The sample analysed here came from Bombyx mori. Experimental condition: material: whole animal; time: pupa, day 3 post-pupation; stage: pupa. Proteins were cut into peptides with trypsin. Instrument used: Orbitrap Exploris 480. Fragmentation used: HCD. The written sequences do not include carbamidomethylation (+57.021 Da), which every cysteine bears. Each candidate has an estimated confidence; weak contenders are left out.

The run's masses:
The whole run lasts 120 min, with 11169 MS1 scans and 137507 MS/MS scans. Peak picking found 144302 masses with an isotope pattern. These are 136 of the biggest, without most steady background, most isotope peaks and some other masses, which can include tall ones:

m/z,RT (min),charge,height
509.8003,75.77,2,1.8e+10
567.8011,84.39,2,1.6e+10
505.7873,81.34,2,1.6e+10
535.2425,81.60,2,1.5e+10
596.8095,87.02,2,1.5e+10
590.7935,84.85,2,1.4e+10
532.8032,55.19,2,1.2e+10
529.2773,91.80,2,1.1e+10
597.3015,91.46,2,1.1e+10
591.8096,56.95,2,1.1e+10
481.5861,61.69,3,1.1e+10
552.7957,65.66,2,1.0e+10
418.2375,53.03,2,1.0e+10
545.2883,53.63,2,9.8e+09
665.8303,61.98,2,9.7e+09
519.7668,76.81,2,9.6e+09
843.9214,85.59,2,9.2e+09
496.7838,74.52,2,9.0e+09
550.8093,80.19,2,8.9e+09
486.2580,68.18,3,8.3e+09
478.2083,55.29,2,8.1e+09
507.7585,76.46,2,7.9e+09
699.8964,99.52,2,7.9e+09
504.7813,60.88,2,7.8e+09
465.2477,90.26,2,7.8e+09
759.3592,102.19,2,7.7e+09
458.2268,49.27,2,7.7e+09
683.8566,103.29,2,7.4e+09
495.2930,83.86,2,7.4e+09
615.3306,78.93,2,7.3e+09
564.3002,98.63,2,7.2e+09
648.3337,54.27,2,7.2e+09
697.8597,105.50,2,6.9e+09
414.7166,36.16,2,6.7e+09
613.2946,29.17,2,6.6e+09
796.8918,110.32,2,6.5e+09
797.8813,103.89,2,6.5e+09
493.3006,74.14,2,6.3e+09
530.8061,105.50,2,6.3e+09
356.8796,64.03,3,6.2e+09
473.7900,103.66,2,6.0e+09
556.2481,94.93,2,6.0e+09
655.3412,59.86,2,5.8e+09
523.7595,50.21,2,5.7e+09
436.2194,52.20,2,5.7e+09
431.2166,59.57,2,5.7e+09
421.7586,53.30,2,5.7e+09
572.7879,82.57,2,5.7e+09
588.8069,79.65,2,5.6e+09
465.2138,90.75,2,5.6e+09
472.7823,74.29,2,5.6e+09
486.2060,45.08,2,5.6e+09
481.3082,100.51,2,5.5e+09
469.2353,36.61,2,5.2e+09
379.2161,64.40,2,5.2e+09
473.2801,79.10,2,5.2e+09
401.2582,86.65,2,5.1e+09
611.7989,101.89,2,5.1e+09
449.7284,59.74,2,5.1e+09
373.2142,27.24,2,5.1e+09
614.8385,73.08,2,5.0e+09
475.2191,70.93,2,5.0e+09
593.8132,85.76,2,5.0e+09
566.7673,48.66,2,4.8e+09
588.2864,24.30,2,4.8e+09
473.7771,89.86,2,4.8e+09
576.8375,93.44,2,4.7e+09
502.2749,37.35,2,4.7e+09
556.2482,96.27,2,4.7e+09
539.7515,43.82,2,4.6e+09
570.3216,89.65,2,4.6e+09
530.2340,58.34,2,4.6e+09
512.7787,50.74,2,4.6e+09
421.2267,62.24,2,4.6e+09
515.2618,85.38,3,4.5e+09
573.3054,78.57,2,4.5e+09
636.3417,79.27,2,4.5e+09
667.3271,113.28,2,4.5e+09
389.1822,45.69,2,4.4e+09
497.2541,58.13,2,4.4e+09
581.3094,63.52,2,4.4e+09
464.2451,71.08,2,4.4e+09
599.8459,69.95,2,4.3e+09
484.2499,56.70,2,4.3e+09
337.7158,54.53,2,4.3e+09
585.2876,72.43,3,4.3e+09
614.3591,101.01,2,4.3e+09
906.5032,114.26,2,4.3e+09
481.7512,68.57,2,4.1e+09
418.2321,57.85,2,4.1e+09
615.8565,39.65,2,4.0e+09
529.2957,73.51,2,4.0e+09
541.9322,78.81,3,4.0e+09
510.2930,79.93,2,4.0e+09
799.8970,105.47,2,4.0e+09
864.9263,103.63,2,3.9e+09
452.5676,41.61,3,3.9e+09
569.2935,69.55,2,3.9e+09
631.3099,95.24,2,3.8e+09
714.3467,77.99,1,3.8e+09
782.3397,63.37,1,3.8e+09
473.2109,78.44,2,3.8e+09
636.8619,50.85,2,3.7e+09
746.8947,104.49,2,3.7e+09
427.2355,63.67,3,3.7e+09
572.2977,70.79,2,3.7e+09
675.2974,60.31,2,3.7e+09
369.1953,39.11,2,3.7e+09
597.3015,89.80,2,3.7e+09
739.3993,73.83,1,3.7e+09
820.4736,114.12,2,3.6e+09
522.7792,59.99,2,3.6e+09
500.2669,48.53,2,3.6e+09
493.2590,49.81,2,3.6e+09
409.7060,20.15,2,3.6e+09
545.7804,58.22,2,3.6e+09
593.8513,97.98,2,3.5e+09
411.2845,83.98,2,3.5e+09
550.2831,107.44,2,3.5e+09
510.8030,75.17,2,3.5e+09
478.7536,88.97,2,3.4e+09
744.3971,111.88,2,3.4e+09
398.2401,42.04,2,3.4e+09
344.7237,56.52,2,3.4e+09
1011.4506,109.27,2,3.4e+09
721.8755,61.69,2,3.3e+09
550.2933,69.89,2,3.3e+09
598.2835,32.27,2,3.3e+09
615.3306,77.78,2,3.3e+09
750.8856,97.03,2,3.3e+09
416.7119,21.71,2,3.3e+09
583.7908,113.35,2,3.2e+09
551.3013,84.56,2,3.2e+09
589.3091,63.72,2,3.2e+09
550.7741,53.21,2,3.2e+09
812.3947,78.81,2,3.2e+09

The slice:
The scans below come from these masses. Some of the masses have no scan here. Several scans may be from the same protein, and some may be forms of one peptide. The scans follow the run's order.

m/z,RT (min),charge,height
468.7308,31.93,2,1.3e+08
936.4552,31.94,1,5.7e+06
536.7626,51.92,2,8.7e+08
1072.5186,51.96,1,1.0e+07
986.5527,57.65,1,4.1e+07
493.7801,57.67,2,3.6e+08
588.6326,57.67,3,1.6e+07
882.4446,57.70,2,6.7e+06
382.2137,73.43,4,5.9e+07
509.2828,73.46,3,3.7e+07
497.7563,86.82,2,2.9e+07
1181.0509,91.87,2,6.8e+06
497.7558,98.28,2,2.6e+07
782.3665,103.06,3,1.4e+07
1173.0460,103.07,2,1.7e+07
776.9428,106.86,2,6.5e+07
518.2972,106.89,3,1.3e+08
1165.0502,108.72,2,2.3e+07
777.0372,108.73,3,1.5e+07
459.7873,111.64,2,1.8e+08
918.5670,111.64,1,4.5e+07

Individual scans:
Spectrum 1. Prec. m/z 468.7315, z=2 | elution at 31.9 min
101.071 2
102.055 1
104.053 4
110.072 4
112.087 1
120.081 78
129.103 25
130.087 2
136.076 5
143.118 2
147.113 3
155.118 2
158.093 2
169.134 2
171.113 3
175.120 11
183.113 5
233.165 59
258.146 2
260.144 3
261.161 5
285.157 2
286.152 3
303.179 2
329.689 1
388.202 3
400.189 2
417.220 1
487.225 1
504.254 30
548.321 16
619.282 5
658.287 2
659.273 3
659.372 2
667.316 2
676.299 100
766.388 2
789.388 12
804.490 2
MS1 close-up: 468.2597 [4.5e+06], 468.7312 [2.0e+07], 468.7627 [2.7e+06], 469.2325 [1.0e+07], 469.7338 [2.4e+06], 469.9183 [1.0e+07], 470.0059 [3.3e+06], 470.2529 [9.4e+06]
Putative peptide: FIGDSNQR
Confidence: high
Ions assigned:
| m/z | ion |
|---|---|
| 676.299 | y6 |
| 120.081 | imm(F) |
| 233.165 | a2 |
| 504.254 | y4 |
| 789.388 | y7 |
| 175.120 | y1 |
| 619.282 | y5 |
| 261.161 | b2 |
| 659.273 | y6-NH3 |
| 286.152 | y2-NH3 |
| 171.113 | internal-IG |
| 143.118 | internal-IG-CO |
| 101.071 | imm(Q) |
| 158.093 | y1-NH3 |
| 658.287 | y6-H2O |
| 303.179 | y2 |
| 487.225 | y4-NH3 |
| 112.087 | imm(R-NH3) |
| 417.220 | y3 |

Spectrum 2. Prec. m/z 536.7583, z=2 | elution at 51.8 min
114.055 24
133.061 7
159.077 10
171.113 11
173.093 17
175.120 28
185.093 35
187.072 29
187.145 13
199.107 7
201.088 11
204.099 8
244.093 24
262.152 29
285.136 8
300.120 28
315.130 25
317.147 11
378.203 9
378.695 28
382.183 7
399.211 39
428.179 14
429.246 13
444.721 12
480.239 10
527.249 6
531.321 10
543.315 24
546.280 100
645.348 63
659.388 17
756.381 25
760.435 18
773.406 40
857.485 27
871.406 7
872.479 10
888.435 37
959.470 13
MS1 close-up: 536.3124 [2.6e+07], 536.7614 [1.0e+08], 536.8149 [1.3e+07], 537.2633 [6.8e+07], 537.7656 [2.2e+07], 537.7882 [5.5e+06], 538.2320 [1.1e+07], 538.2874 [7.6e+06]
Putative peptide: [Acetyl]-AADQVFHSR
Confidence: fairly high
Ions assigned:
| m/z | ion |
|---|---|
| 546.280 | y4 |
| 645.348 | y5 |
| 773.406 | y6 |
| 399.211 | y3 |
| 888.435 | y7 |
| 185.093 | b2 |
| 187.072 | internal-AD |
| 262.152 | y2 |
| 378.695 | y6-NH3²⁺ |
| 300.120 | b3 |
| 175.120 | y1 |
| 756.381 | y6-NH3 |
| 315.130 | internal-ADQ |
| 244.093 | internal-DQ |
| 114.055 | b1 |
| 428.179 | b4 |
| 959.470 | y8 |
| 444.721 | y7²⁺ |
| 480.239 | y8²⁺ |
| 159.077 | internal-AD-CO |
| 378.203 | y6-H2O²⁺ |
| 285.136 | internal-FH |
| 382.183 | y3-NH3 |
| 871.406 | y7-NH3 |
| 527.249 | b5 |

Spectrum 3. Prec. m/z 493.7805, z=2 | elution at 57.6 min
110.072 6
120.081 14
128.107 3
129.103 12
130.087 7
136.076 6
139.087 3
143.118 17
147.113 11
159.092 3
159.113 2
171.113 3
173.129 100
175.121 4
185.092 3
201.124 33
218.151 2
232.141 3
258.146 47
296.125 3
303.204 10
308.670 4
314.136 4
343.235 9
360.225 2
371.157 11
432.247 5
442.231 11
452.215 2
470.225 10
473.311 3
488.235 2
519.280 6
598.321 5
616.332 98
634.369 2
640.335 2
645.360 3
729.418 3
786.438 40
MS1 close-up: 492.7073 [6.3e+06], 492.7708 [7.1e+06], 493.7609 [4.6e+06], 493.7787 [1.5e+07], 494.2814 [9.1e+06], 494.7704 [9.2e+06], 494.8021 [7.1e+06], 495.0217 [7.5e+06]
Putative peptide: SLGIPSEGVK
Confidence: high
Ions assigned:
| m/z | ion |
|---|---|
| 173.129 | a2 |
| 616.332 | y6 |
| 258.146 | b3 |
| 786.438 | y8 |
| 201.124 | b2 |
| 143.118 | internal-LG-CO |
| 129.103 | y1-H2O |
| 147.113 | y1 |
| 371.157 | internal-PSEG |
| 470.225 | internal-PSEGV |
| 303.204 | y3 |
| 130.087 | y1-NH3 |
| 519.280 | y5 |
| 432.247 | y4 |
| 598.321 | y6-H2O |
| 314.136 | internal-PSE |
| 308.670 | y6²⁺ |
| 185.092 | internal-PS |
| 296.125 | internal-PSE-H2O |
| 729.418 | y7 |
| 171.113 | internal-LG |

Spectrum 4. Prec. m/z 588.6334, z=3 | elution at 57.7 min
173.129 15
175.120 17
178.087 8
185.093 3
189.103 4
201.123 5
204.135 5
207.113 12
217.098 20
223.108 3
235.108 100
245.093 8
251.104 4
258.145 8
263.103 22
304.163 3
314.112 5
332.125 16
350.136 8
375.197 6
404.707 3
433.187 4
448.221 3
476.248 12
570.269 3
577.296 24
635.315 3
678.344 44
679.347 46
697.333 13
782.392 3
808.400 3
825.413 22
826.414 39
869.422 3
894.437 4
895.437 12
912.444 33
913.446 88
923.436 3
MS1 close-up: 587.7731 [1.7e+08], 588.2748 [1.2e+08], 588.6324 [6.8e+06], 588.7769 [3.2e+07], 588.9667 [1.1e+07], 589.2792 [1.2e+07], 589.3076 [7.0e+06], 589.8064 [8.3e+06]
Against scan 3, the neutral mass is about 777.33 Da heavier. Recurring here: scan 3's b2 and b3. Moved by the same mass, divided by the ion's charge: scan 3's y6²⁺ to 697.333 (y13²⁺ here).
Putative peptide: SLGIPSEGVKDQYADGK
Confidence: fairly high
Ions assigned:
| m/z | ion |
|---|---|
| 173.129 | a2 |
| 697.333 | y13²⁺ |
| 258.145 | b3 |
| 204.135 | y2 |
| 201.123 | b2 |
| 782.392 | y15²⁺ |

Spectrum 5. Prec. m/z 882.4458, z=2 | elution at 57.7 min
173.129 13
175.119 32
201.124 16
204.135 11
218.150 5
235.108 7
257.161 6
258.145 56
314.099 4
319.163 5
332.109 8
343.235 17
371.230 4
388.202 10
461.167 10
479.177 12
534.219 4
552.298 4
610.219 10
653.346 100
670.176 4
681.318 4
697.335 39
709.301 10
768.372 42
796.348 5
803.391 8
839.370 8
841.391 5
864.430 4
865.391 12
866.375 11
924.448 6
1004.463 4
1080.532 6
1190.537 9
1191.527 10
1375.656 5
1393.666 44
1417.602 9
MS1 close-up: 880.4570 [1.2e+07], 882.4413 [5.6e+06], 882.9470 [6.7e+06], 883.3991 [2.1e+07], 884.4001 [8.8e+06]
Same neutral mass as scan 4, at another charge and at about the same time. Recurring here: scan 4's b2, b3, y2 and y13²⁺.
Putative peptide: SLGIPSEGVKDQYADGK
Confidence: high
Ions assigned:
| m/z | ion |
|---|---|
| 258.145 | b3 |
| 1393.666 | y13 |
| 697.335 | y13²⁺ |
| 343.235 | a4 |
| 201.124 | b2 |
| 173.129 | a2 |
| 204.135 | y2 |
| 1080.532 | y10 |
| 924.448 | y8 |
| 1375.656 | y13-H2O |
| 796.348 | y7 |
| 319.163 | y3 |
| 681.318 | y6 |
| 371.230 | b4 |

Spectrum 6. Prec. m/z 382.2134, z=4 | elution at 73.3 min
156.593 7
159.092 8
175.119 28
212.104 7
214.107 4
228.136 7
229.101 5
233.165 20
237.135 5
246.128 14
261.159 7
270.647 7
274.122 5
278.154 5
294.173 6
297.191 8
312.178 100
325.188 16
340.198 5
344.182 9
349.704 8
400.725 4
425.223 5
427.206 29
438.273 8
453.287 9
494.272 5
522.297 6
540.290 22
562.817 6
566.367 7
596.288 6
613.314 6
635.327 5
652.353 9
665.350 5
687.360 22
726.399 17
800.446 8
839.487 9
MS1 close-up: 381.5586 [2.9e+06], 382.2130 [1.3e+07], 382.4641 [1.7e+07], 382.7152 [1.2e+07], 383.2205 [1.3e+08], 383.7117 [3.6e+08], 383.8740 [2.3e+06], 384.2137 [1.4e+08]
Putative peptide: CLKPGGLLFIDHR
Confidence: high
Ions assigned:
| m/z | ion |
|---|---|
| 312.178 | y2 |
| 427.206 | y3 |
| 175.119 | y1 |
| 687.360 | y5 |
| 540.290 | y4 |
| 233.165 | internal-LF-CO |
| 726.399 | b7 |
| 325.188 | internal-PGGL |
| 246.128 | a2 |
| 344.182 | y5²⁺ |
| 839.487 | b8 |
| 800.446 | y6 |
| 438.273 | internal-PGGLL |
| 228.136 | internal-GGL |
| 261.159 | internal-LF |
| 156.593 | y2²⁺ |
| 270.647 | y4²⁺ |
| 212.104 | internal-PGG |
| 613.314 | b6 |
| 562.817 | y10²⁺ |
| 596.288 | b6-NH3 |
| 274.122 | b2 |
| 340.198 | internal-KPGG |
| 400.725 | y6²⁺ |
| 214.107 | y3²⁺ |

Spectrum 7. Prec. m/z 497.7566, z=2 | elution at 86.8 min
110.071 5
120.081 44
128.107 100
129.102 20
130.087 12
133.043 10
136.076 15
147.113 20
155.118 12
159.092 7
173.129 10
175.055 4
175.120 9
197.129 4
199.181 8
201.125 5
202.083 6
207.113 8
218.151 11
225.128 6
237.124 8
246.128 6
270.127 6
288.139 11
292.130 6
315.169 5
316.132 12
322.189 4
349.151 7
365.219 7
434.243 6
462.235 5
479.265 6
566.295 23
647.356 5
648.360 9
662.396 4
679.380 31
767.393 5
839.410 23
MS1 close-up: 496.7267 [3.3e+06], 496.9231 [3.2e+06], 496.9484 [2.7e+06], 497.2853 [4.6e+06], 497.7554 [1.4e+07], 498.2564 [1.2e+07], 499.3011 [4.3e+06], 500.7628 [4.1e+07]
Putative peptide: [Acetyl]-LCLSNFAK
Confidence: fairly high
Ions assigned:
| m/z | ion |
|---|---|
| 128.107 | a1 |
| 120.081 | imm(F) |
| 679.380 | y6 |
| 566.295 | y5 |
| 839.410 | y7 |
| 147.113 | y1 |
| 129.102 | y1-H2O |
| 130.087 | y1-NH3 |
| 316.132 | b2 |
| 288.139 | a2 |
| 218.151 | y2 |
| 133.043 | imm(C(cam)) |
| 349.151 | internal-SNF |
| 365.219 | y3 |
| 202.083 | internal-SN |
| 479.265 | y4 |
| 201.125 | y2-NH3 |
| 462.235 | y4-NH3 |
| 315.169 | internal-LSN |

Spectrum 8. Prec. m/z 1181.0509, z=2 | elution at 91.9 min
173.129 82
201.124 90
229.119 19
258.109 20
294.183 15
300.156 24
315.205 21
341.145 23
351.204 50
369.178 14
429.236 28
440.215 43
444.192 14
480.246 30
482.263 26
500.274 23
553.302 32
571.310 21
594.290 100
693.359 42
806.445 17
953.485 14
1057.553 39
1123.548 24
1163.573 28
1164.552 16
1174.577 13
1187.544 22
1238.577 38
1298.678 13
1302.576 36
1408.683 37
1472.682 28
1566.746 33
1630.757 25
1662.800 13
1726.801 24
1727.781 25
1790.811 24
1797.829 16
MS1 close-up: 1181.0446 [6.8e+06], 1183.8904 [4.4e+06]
Putative peptide: TVLDAACGTGIDSM[Oxidation]M[Oxidation]LVNEGFK
Confidence: fairly high
Ions assigned:
| m/z | ion |
|---|---|
| 594.290 | y5 |
| 201.124 | b2 |
| 173.129 | a2 |
| 351.204 | y3 |
| 693.359 | y6 |
| 1238.577 | y11-CH4SO |
| 1408.683 | y13-CH4SO |
| 1302.576 | y11 |
| 1566.746 | y15-CH4SO |
| 553.302 | b6-H2O |
| 480.246 | y4 |
| 429.236 | b4 |
| 1472.682 | y13 |
| 482.263 | b5-H2O |
| 1630.757 | y15 |
| 300.156 | internal-LDA |
| 1123.548 | y10-CH4SO |
| 500.274 | b5 |
| 1187.544 | y10 |
| 571.310 | b6 |
| 258.109 | internal-DAA |
| 229.119 | internal-LD |
| 806.445 | y7 |
| 1797.829 | y17-CH4SO |
| 294.183 | y2 |
| 953.485 | y8 |

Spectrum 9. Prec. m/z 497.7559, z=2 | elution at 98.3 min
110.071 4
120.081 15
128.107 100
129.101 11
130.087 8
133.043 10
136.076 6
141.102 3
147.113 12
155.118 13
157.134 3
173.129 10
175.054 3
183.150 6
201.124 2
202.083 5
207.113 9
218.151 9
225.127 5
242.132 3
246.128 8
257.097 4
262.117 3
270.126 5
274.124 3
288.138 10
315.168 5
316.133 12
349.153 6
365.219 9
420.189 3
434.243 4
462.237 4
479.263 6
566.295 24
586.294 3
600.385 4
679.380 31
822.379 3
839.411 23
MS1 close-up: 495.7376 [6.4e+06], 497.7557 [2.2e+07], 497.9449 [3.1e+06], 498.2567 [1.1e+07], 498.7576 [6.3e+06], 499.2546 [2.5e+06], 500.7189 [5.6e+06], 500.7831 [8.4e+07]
Same precursor as scan 7, but 12 min later. Shared peaks include that scan's b2, y1, y2, y3, y4, y5, y6 and y7.
Putative peptide: [Acetyl]-LCLSNFAK
Confidence: fairly high
Ions assigned:
| m/z | ion |
|---|---|
| 128.107 | a1 |
| 679.380 | y6 |
| 566.295 | y5 |
| 839.411 | y7 |
| 120.081 | imm(F) |
| 147.113 | y1 |
| 316.133 | b2 |
| 129.101 | y1-H2O |
| 133.043 | imm(C(cam)) |
| 288.138 | a2 |
| 365.219 | y3 |
| 218.151 | y2 |
| 130.087 | y1-NH3 |
| 246.128 | internal-CL-CO |
| 349.153 | internal-SNF |
| 479.263 | y4 |
| 202.083 | internal-SN |
| 315.168 | internal-LSN |
| 462.237 | y4-NH3 |
| 274.124 | internal-CL |
| 420.189 | internal-SNFA |
| 822.379 | y7-NH3 |
| 262.117 | internal-NF |
| 201.124 | y2-NH3 |

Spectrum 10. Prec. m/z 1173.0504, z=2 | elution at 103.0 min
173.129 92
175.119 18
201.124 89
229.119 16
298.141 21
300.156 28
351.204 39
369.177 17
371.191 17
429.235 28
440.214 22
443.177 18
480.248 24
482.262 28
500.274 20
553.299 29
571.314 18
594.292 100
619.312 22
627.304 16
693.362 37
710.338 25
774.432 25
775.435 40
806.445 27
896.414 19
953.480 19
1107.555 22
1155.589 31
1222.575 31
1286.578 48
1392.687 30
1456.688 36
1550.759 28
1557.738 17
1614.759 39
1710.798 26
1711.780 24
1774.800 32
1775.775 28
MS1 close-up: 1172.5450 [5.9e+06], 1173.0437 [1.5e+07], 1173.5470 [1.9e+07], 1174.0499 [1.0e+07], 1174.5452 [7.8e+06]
Against scan 8, the neutral mass is about 16.00 Da lighter. Recurring here: scan 8's b5, b6, y3, y4, y5, y6, y7 and y8. Shifted by that mass: scan 8's y11 to 1286.578, y13 to 1456.688, y15 to 1614.759.
Putative peptide: TVLDAACGTGIDSMM[Oxidation]LVNEGFK
Confidence: fairly high
Lower-ranked matches: TVLDAACGTGIDSM[Oxidation]MLVNEGFK (very low)
Same sequence; the site is what is uncertain.
Ions assigned for the first candidate:
| m/z | ion |
|---|---|
| 594.292 | y5 |
| 173.129 | a2 |
| 201.124 | b2 |
| 1286.578 | y11 |
| 1614.759 | y15 |
| 351.204 | y3 |
| 693.362 | y6 |
| 1456.688 | y13 |
| 1774.800 | y16 |
| 1222.575 | y11-CH4SO |
| 1392.687 | y13-CH4SO |
| 553.299 | b6-H2O |
| 1550.759 | y15-CH4SO |
| 300.156 | internal-LDA |
| 482.262 | b5-H2O |
| 429.235 | b4 |
| 806.445 | y7 |
| 1710.798 | y16-CH4SO |
| 480.248 | y4 |
| 1107.555 | y10-CH4SO |
| 500.274 | b5 |
| 953.480 | y8 |
| 571.314 | b6 |
| 1557.738 | y14 |
| 229.119 | internal-LD |

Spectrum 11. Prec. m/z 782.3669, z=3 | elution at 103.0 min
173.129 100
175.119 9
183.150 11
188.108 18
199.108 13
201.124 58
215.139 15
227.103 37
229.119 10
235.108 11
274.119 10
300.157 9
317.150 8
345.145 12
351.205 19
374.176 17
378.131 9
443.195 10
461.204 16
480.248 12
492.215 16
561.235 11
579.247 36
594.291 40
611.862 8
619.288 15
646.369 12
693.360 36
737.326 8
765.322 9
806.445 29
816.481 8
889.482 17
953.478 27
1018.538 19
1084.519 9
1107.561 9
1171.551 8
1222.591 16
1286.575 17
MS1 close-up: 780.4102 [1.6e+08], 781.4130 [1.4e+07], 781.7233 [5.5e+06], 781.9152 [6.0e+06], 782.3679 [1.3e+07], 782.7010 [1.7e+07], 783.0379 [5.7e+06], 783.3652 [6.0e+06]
Same neutral mass as scan 10, in a different charge state and at about the same time. Recurring here: scan 10's b2, y3, y4, y5, y6, y7, y8 and y11.
Putative peptide: TVLDAACGTGIDSMM[Oxidation]LVNEGFK
Confidence: fairly high
Ions assigned:
| m/z | ion |
|---|---|
| 173.129 | a2 |
| 201.124 | b2 |
| 594.291 | y5 |
| 693.360 | y6 |
| 806.445 | y7 |
| 953.478 | y8 |
| 351.205 | y3 |
| 889.482 | y8-CH4SO |
| 1286.575 | y11 |
| 480.248 | y4 |
| 229.119 | internal-LD |
| 1084.519 | y9 |
| 300.157 | internal-LDA |
| 1107.561 | y10-CH4SO |
| 1171.551 | y10 |

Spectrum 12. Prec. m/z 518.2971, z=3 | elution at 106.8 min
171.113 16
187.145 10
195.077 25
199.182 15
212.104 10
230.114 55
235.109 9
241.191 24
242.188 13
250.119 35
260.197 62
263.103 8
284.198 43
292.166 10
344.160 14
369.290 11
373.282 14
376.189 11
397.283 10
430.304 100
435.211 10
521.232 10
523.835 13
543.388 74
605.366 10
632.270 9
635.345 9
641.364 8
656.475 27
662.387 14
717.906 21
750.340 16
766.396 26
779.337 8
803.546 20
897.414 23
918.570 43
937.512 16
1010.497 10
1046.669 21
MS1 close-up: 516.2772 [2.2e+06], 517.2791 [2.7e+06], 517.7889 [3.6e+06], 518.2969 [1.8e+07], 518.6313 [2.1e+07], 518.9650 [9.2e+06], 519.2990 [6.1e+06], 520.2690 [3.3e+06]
Putative peptide: TQNYKDFLIGLLK
Confidence: high
Ions assigned:
| m/z | ion |
|---|---|
| 430.304 | y4 |
| 543.388 | y5 |
| 260.197 | y2 |
| 230.114 | b2 |
| 918.570 | y8 |
| 284.198 | internal-LIG |
| 656.475 | y6 |
| 897.414 | b7 |
| 1046.669 | y9 |
| 717.906 | y12-NH3²⁺ |
| 803.546 | y7 |
| 171.113 | internal-IG |
| 750.340 | b6 |
| 344.160 | b3 |
| 373.282 | y3 |
| 662.387 | y11²⁺ |
| 242.188 | y2-H2O |
| 523.835 | y9²⁺ |
| 376.189 | internal-DFL |
| 1010.497 | b8 |
| 605.366 | y10²⁺ |
| 212.104 | b2-H2O |
| 397.283 | internal-LIGL |
| 292.166 | internal-YK |
| 187.145 | y3²⁺ |
| 235.109 | internal-DF-CO |
| 263.103 | internal-DF |

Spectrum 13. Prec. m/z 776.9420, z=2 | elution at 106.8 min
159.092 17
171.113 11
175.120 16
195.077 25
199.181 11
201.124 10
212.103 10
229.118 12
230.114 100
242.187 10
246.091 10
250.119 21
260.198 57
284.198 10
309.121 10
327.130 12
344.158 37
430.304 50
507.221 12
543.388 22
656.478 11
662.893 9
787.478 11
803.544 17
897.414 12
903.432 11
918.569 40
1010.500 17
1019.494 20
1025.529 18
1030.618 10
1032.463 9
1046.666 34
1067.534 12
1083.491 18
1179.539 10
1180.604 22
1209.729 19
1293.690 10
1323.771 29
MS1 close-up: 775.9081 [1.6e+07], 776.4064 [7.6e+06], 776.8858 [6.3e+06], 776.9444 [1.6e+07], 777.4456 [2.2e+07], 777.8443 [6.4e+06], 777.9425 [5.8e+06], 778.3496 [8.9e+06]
Same neutral mass as scan 12, in a different charge state and at about the same time. Recurring here: that scan's b8, y2, y4, y5, y6, y7, y8 and y9.
Putative peptide: TQNYKDFLIGLLK
Confidence: high
Ions assigned:
| m/z | ion |
|---|---|
| 230.114 | b2 |
| 260.198 | y2 |
| 430.304 | y4 |
| 918.569 | y8 |
| 344.158 | b3 |
| 1046.666 | y9 |
| 1323.771 | y11 |
| 543.388 | y5 |
| 1180.604 | b10 |
| 1209.729 | y10 |
| 1010.500 | b8 |
| 803.544 | y7 |
| 327.130 | b3-NH3 |
| 507.221 | b4 |
| 897.414 | b7 |
| 656.478 | y6 |
| 171.113 | internal-IG |
| 284.198 | internal-LIG |
| 242.187 | y2-H2O |
| 212.103 | b2-H2O |
| 1293.690 | b11 |

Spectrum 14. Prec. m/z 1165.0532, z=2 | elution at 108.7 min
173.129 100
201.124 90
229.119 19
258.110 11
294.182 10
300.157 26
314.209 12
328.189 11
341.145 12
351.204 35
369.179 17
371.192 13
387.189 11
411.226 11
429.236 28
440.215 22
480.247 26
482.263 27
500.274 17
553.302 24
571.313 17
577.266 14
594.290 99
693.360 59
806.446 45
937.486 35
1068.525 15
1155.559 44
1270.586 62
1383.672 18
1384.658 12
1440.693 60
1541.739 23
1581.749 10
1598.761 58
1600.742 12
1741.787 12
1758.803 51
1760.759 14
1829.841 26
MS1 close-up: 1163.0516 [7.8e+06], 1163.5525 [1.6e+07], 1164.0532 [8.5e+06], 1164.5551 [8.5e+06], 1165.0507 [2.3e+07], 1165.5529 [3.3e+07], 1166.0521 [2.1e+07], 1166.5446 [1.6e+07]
Relative to scan 11, the neutral mass is about 15.99 Da lighter. The peaks in common include that scan's b2, y3, y4, y5, y6 and y7. Moved by the same mass: scan 11's y8 to 937.486, y9 to 1068.525, y10 to 1155.559, y11 to 1270.586.
Putative peptide: TVLDAACGTGIDSMMLVNEGFK
Confidence: high
Ions assigned:
| m/z | ion |
|---|---|
| 173.129 | a2 |
| 594.290 | y5 |
| 201.124 | b2 |
| 1270.586 | y11 |
| 1440.693 | y13 |
| 693.360 | y6 |
| 1598.761 | y15 |
| 1758.803 | y16 |
| 806.446 | y7 |
| 1155.559 | y10 |
| 351.204 | y3 |
| 937.486 | y8 |
| 429.236 | b4 |
| 482.263 | b5-H2O |
| 300.157 | internal-LDA |
| 1829.841 | y17 |
| 480.247 | y4 |
| 553.302 | b6-H2O |
| 1541.739 | y14 |
| 229.119 | internal-LD |
| 1383.672 | y12 |
| 500.274 | b5 |
| 571.313 | b6 |
| 1068.525 | y9 |
| 577.266 | y5-NH3 |
| 371.192 | internal-LDAA |
| 314.209 | b3 |
| 387.189 | internal-TGID |
| 258.110 | internal-DAA |
| 411.226 | b4-H2O |
| 328.189 | internal-VLD |
| 294.182 | y2 |
| 1581.749 | y15-NH3 |

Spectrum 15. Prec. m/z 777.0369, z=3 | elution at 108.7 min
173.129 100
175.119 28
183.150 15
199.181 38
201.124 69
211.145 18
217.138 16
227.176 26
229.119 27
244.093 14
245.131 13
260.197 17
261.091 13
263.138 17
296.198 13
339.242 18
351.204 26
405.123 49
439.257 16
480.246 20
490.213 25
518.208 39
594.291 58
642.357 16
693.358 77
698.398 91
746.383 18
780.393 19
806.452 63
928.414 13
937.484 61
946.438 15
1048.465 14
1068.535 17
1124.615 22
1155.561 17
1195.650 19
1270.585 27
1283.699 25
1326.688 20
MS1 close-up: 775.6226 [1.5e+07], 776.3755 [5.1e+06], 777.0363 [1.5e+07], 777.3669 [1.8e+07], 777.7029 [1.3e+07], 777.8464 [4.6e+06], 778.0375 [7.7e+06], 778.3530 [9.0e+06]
The same neutral mass as scan 14, at another charge and at about the same time. Shared peaks include scan 14's y4, y5, y6, y7, y8, y9, y10 and y11.
Putative peptide: TVLDAACGTGIDSMMLVNEGFK
Confidence: high
Ions assigned:
| m/z | ion |
|---|---|
| 173.129 | a2 |
| 693.358 | y6 |
| 201.124 | b2 |
| 806.452 | y7 |
| 937.484 | y8 |
| 594.291 | y5 |
| 1270.585 | y11 |
| 229.119 | internal-LD |
| 351.204 | y3 |
| 480.246 | y4 |
| 1155.561 | y10 |
| 1068.535 | y9 |
| 217.138 | internal-ML-CO |
| 946.438 | b10 |
| 244.093 | internal-NE |
| 296.198 | b3-H2O |
| 245.131 | internal-ML |
| 928.414 | b10-H2O |

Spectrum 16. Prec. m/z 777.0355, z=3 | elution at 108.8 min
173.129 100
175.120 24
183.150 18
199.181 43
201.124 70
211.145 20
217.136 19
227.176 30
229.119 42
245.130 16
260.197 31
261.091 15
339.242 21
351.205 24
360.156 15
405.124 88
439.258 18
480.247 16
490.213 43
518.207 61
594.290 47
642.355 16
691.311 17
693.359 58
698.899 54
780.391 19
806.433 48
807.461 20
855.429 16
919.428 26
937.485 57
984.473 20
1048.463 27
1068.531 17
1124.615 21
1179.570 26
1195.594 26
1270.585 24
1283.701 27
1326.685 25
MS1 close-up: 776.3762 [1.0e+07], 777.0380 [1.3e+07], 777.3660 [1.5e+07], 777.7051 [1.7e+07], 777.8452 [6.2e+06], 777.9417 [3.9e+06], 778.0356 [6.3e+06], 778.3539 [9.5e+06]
The same precursor as scan 15 and at about the same time. The peaks in common include that scan's b2, y3, y4, y5, y6, y8, y9 and y11.
Putative peptide: TVLDAACGTGIDSMMLVNEGFK
Confidence: fairly high
Ions assigned:
| m/z | ion |
|---|---|
| 173.129 | a2 |
| 201.124 | b2 |
| 693.359 | y6 |
| 937.485 | y8 |
| 594.290 | y5 |
| 1270.585 | y11 |
| 351.205 | y3 |
| 1068.531 | y9 |
| 480.247 | y4 |

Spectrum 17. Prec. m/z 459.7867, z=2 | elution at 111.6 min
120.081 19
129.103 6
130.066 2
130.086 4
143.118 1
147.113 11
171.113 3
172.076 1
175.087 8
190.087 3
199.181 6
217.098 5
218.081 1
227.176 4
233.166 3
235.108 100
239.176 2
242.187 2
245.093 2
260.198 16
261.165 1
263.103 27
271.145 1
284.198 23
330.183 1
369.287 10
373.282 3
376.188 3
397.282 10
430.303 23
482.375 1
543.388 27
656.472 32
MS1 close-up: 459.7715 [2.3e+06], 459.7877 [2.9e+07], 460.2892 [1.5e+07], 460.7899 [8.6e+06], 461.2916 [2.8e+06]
Relative to scan 13, the neutral mass is about 634.31 Da lighter. Recurring here: scan 13's y2, y4, y5 and y6. Moved by the same mass: scan 13's b7 to 263.103 (b2 here), b8 to 376.188 (b3 here).
Putative peptide: DFLIGLLK
Confidence: high
Ions assigned:
| m/z | ion |
|---|---|
| 235.108 | a2 |
| 656.472 | y6 |
| 543.388 | y5 |
| 263.103 | b2 |
| 430.303 | y4 |
| 284.198 | internal-LIG |
| 120.081 | imm(F) |
| 260.198 | y2 |
| 147.113 | y1 |
| 397.282 | internal-LIGL |
| 129.103 | y1-H2O |
| 199.181 | internal-LI-CO |
| 227.176 | internal-LI |
| 130.086 | y1-NH3 |
| 376.188 | b3 |
| 373.282 | y3 |
| 171.113 | internal-IG |
| 245.093 | b2-H2O |
| 242.187 | y2-H2O |
| 143.118 | internal-IG-CO |

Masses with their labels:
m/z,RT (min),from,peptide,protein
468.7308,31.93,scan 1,FIGDSNQR,Glycine N-methyltransferase (A0A8R2M244)
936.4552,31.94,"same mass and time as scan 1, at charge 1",FIGDSNQR,Glycine N-methyltransferase (A0A8R2M244)
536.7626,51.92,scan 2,[Acetyl]-AADQVFHSR,Glycine N-methyltransferase (A0A8R2M244)
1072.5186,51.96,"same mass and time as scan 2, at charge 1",[Acetyl]-AADQVFHSR,Glycine N-methyltransferase (A0A8R2M244)
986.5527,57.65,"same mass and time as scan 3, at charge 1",SLGIPSEGVK,Glycine N-methyltransferase (A0A8R2M244)
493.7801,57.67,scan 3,SLGIPSEGVK,Glycine N-methyltransferase (A0A8R2M244)
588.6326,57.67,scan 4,SLGIPSEGVKDQYADGK,Glycine N-methyltransferase (A0A8R2M244)
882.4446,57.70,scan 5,SLGIPSEGVKDQYADGK,Glycine N-methyltransferase (A0A8R2M244)
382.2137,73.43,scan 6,CLKPGGLLFIDHR,Glycine N-methyltransferase (A0A8R2M244)
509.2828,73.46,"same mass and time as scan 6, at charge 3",CLKPGGLLFIDHR,Glycine N-methyltransferase (A0A8R2M244)
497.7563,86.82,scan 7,[Acetyl]-LCLSNFAK,Glycine N-methyltransferase (A0A8R2M244)
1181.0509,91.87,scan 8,TVLDAACGTGIDSM[Oxidation]M[Oxidation]LVNEGFK,Glycine N-methyltransferase (A0A8R2M244)
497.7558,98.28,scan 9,[Acetyl]-LCLSNFAK,Glycine N-methyltransferase (A0A8R2M244)
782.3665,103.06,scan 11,TVLDAACGTGIDSMM[Oxidation]LVNEGFK,Glycine N-methyltransferase (A0A8R2M244)
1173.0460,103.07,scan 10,TVLDAACGTGIDSMM[Oxidation]LVNEGFK (site uncertain),Glycine N-methyltransferase (A0A8R2M244)
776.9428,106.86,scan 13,TQNYKDFLIGLLK,Glycine N-methyltransferase (A0A8R2M244)
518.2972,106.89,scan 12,TQNYKDFLIGLLK,Glycine N-methyltransferase (A0A8R2M244)
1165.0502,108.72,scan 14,TVLDAACGTGIDSMMLVNEGFK,Glycine N-methyltransferase (A0A8R2M244)
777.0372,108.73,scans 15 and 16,TVLDAACGTGIDSMMLVNEGFK,Glycine N-methyltransferase (A0A8R2M244)
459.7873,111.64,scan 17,DFLIGLLK,Glycine N-methyltransferase (A0A8R2M244)
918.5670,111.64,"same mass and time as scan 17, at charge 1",DFLIGLLK,Glycine N-methyltransferase (A0A8R2M244)

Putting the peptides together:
- Scans 1, 2, 3, 4, 5, 6, 7, 8, 9, 10, 11, 12, 13, 14, 15, 16 and 17: 9 peptides of Glycine N-methyltransferase (101738705, A0A8R2M244). These scans cover residues 2-27, 35-55, 61-82 and 160-180 of its 293 residues.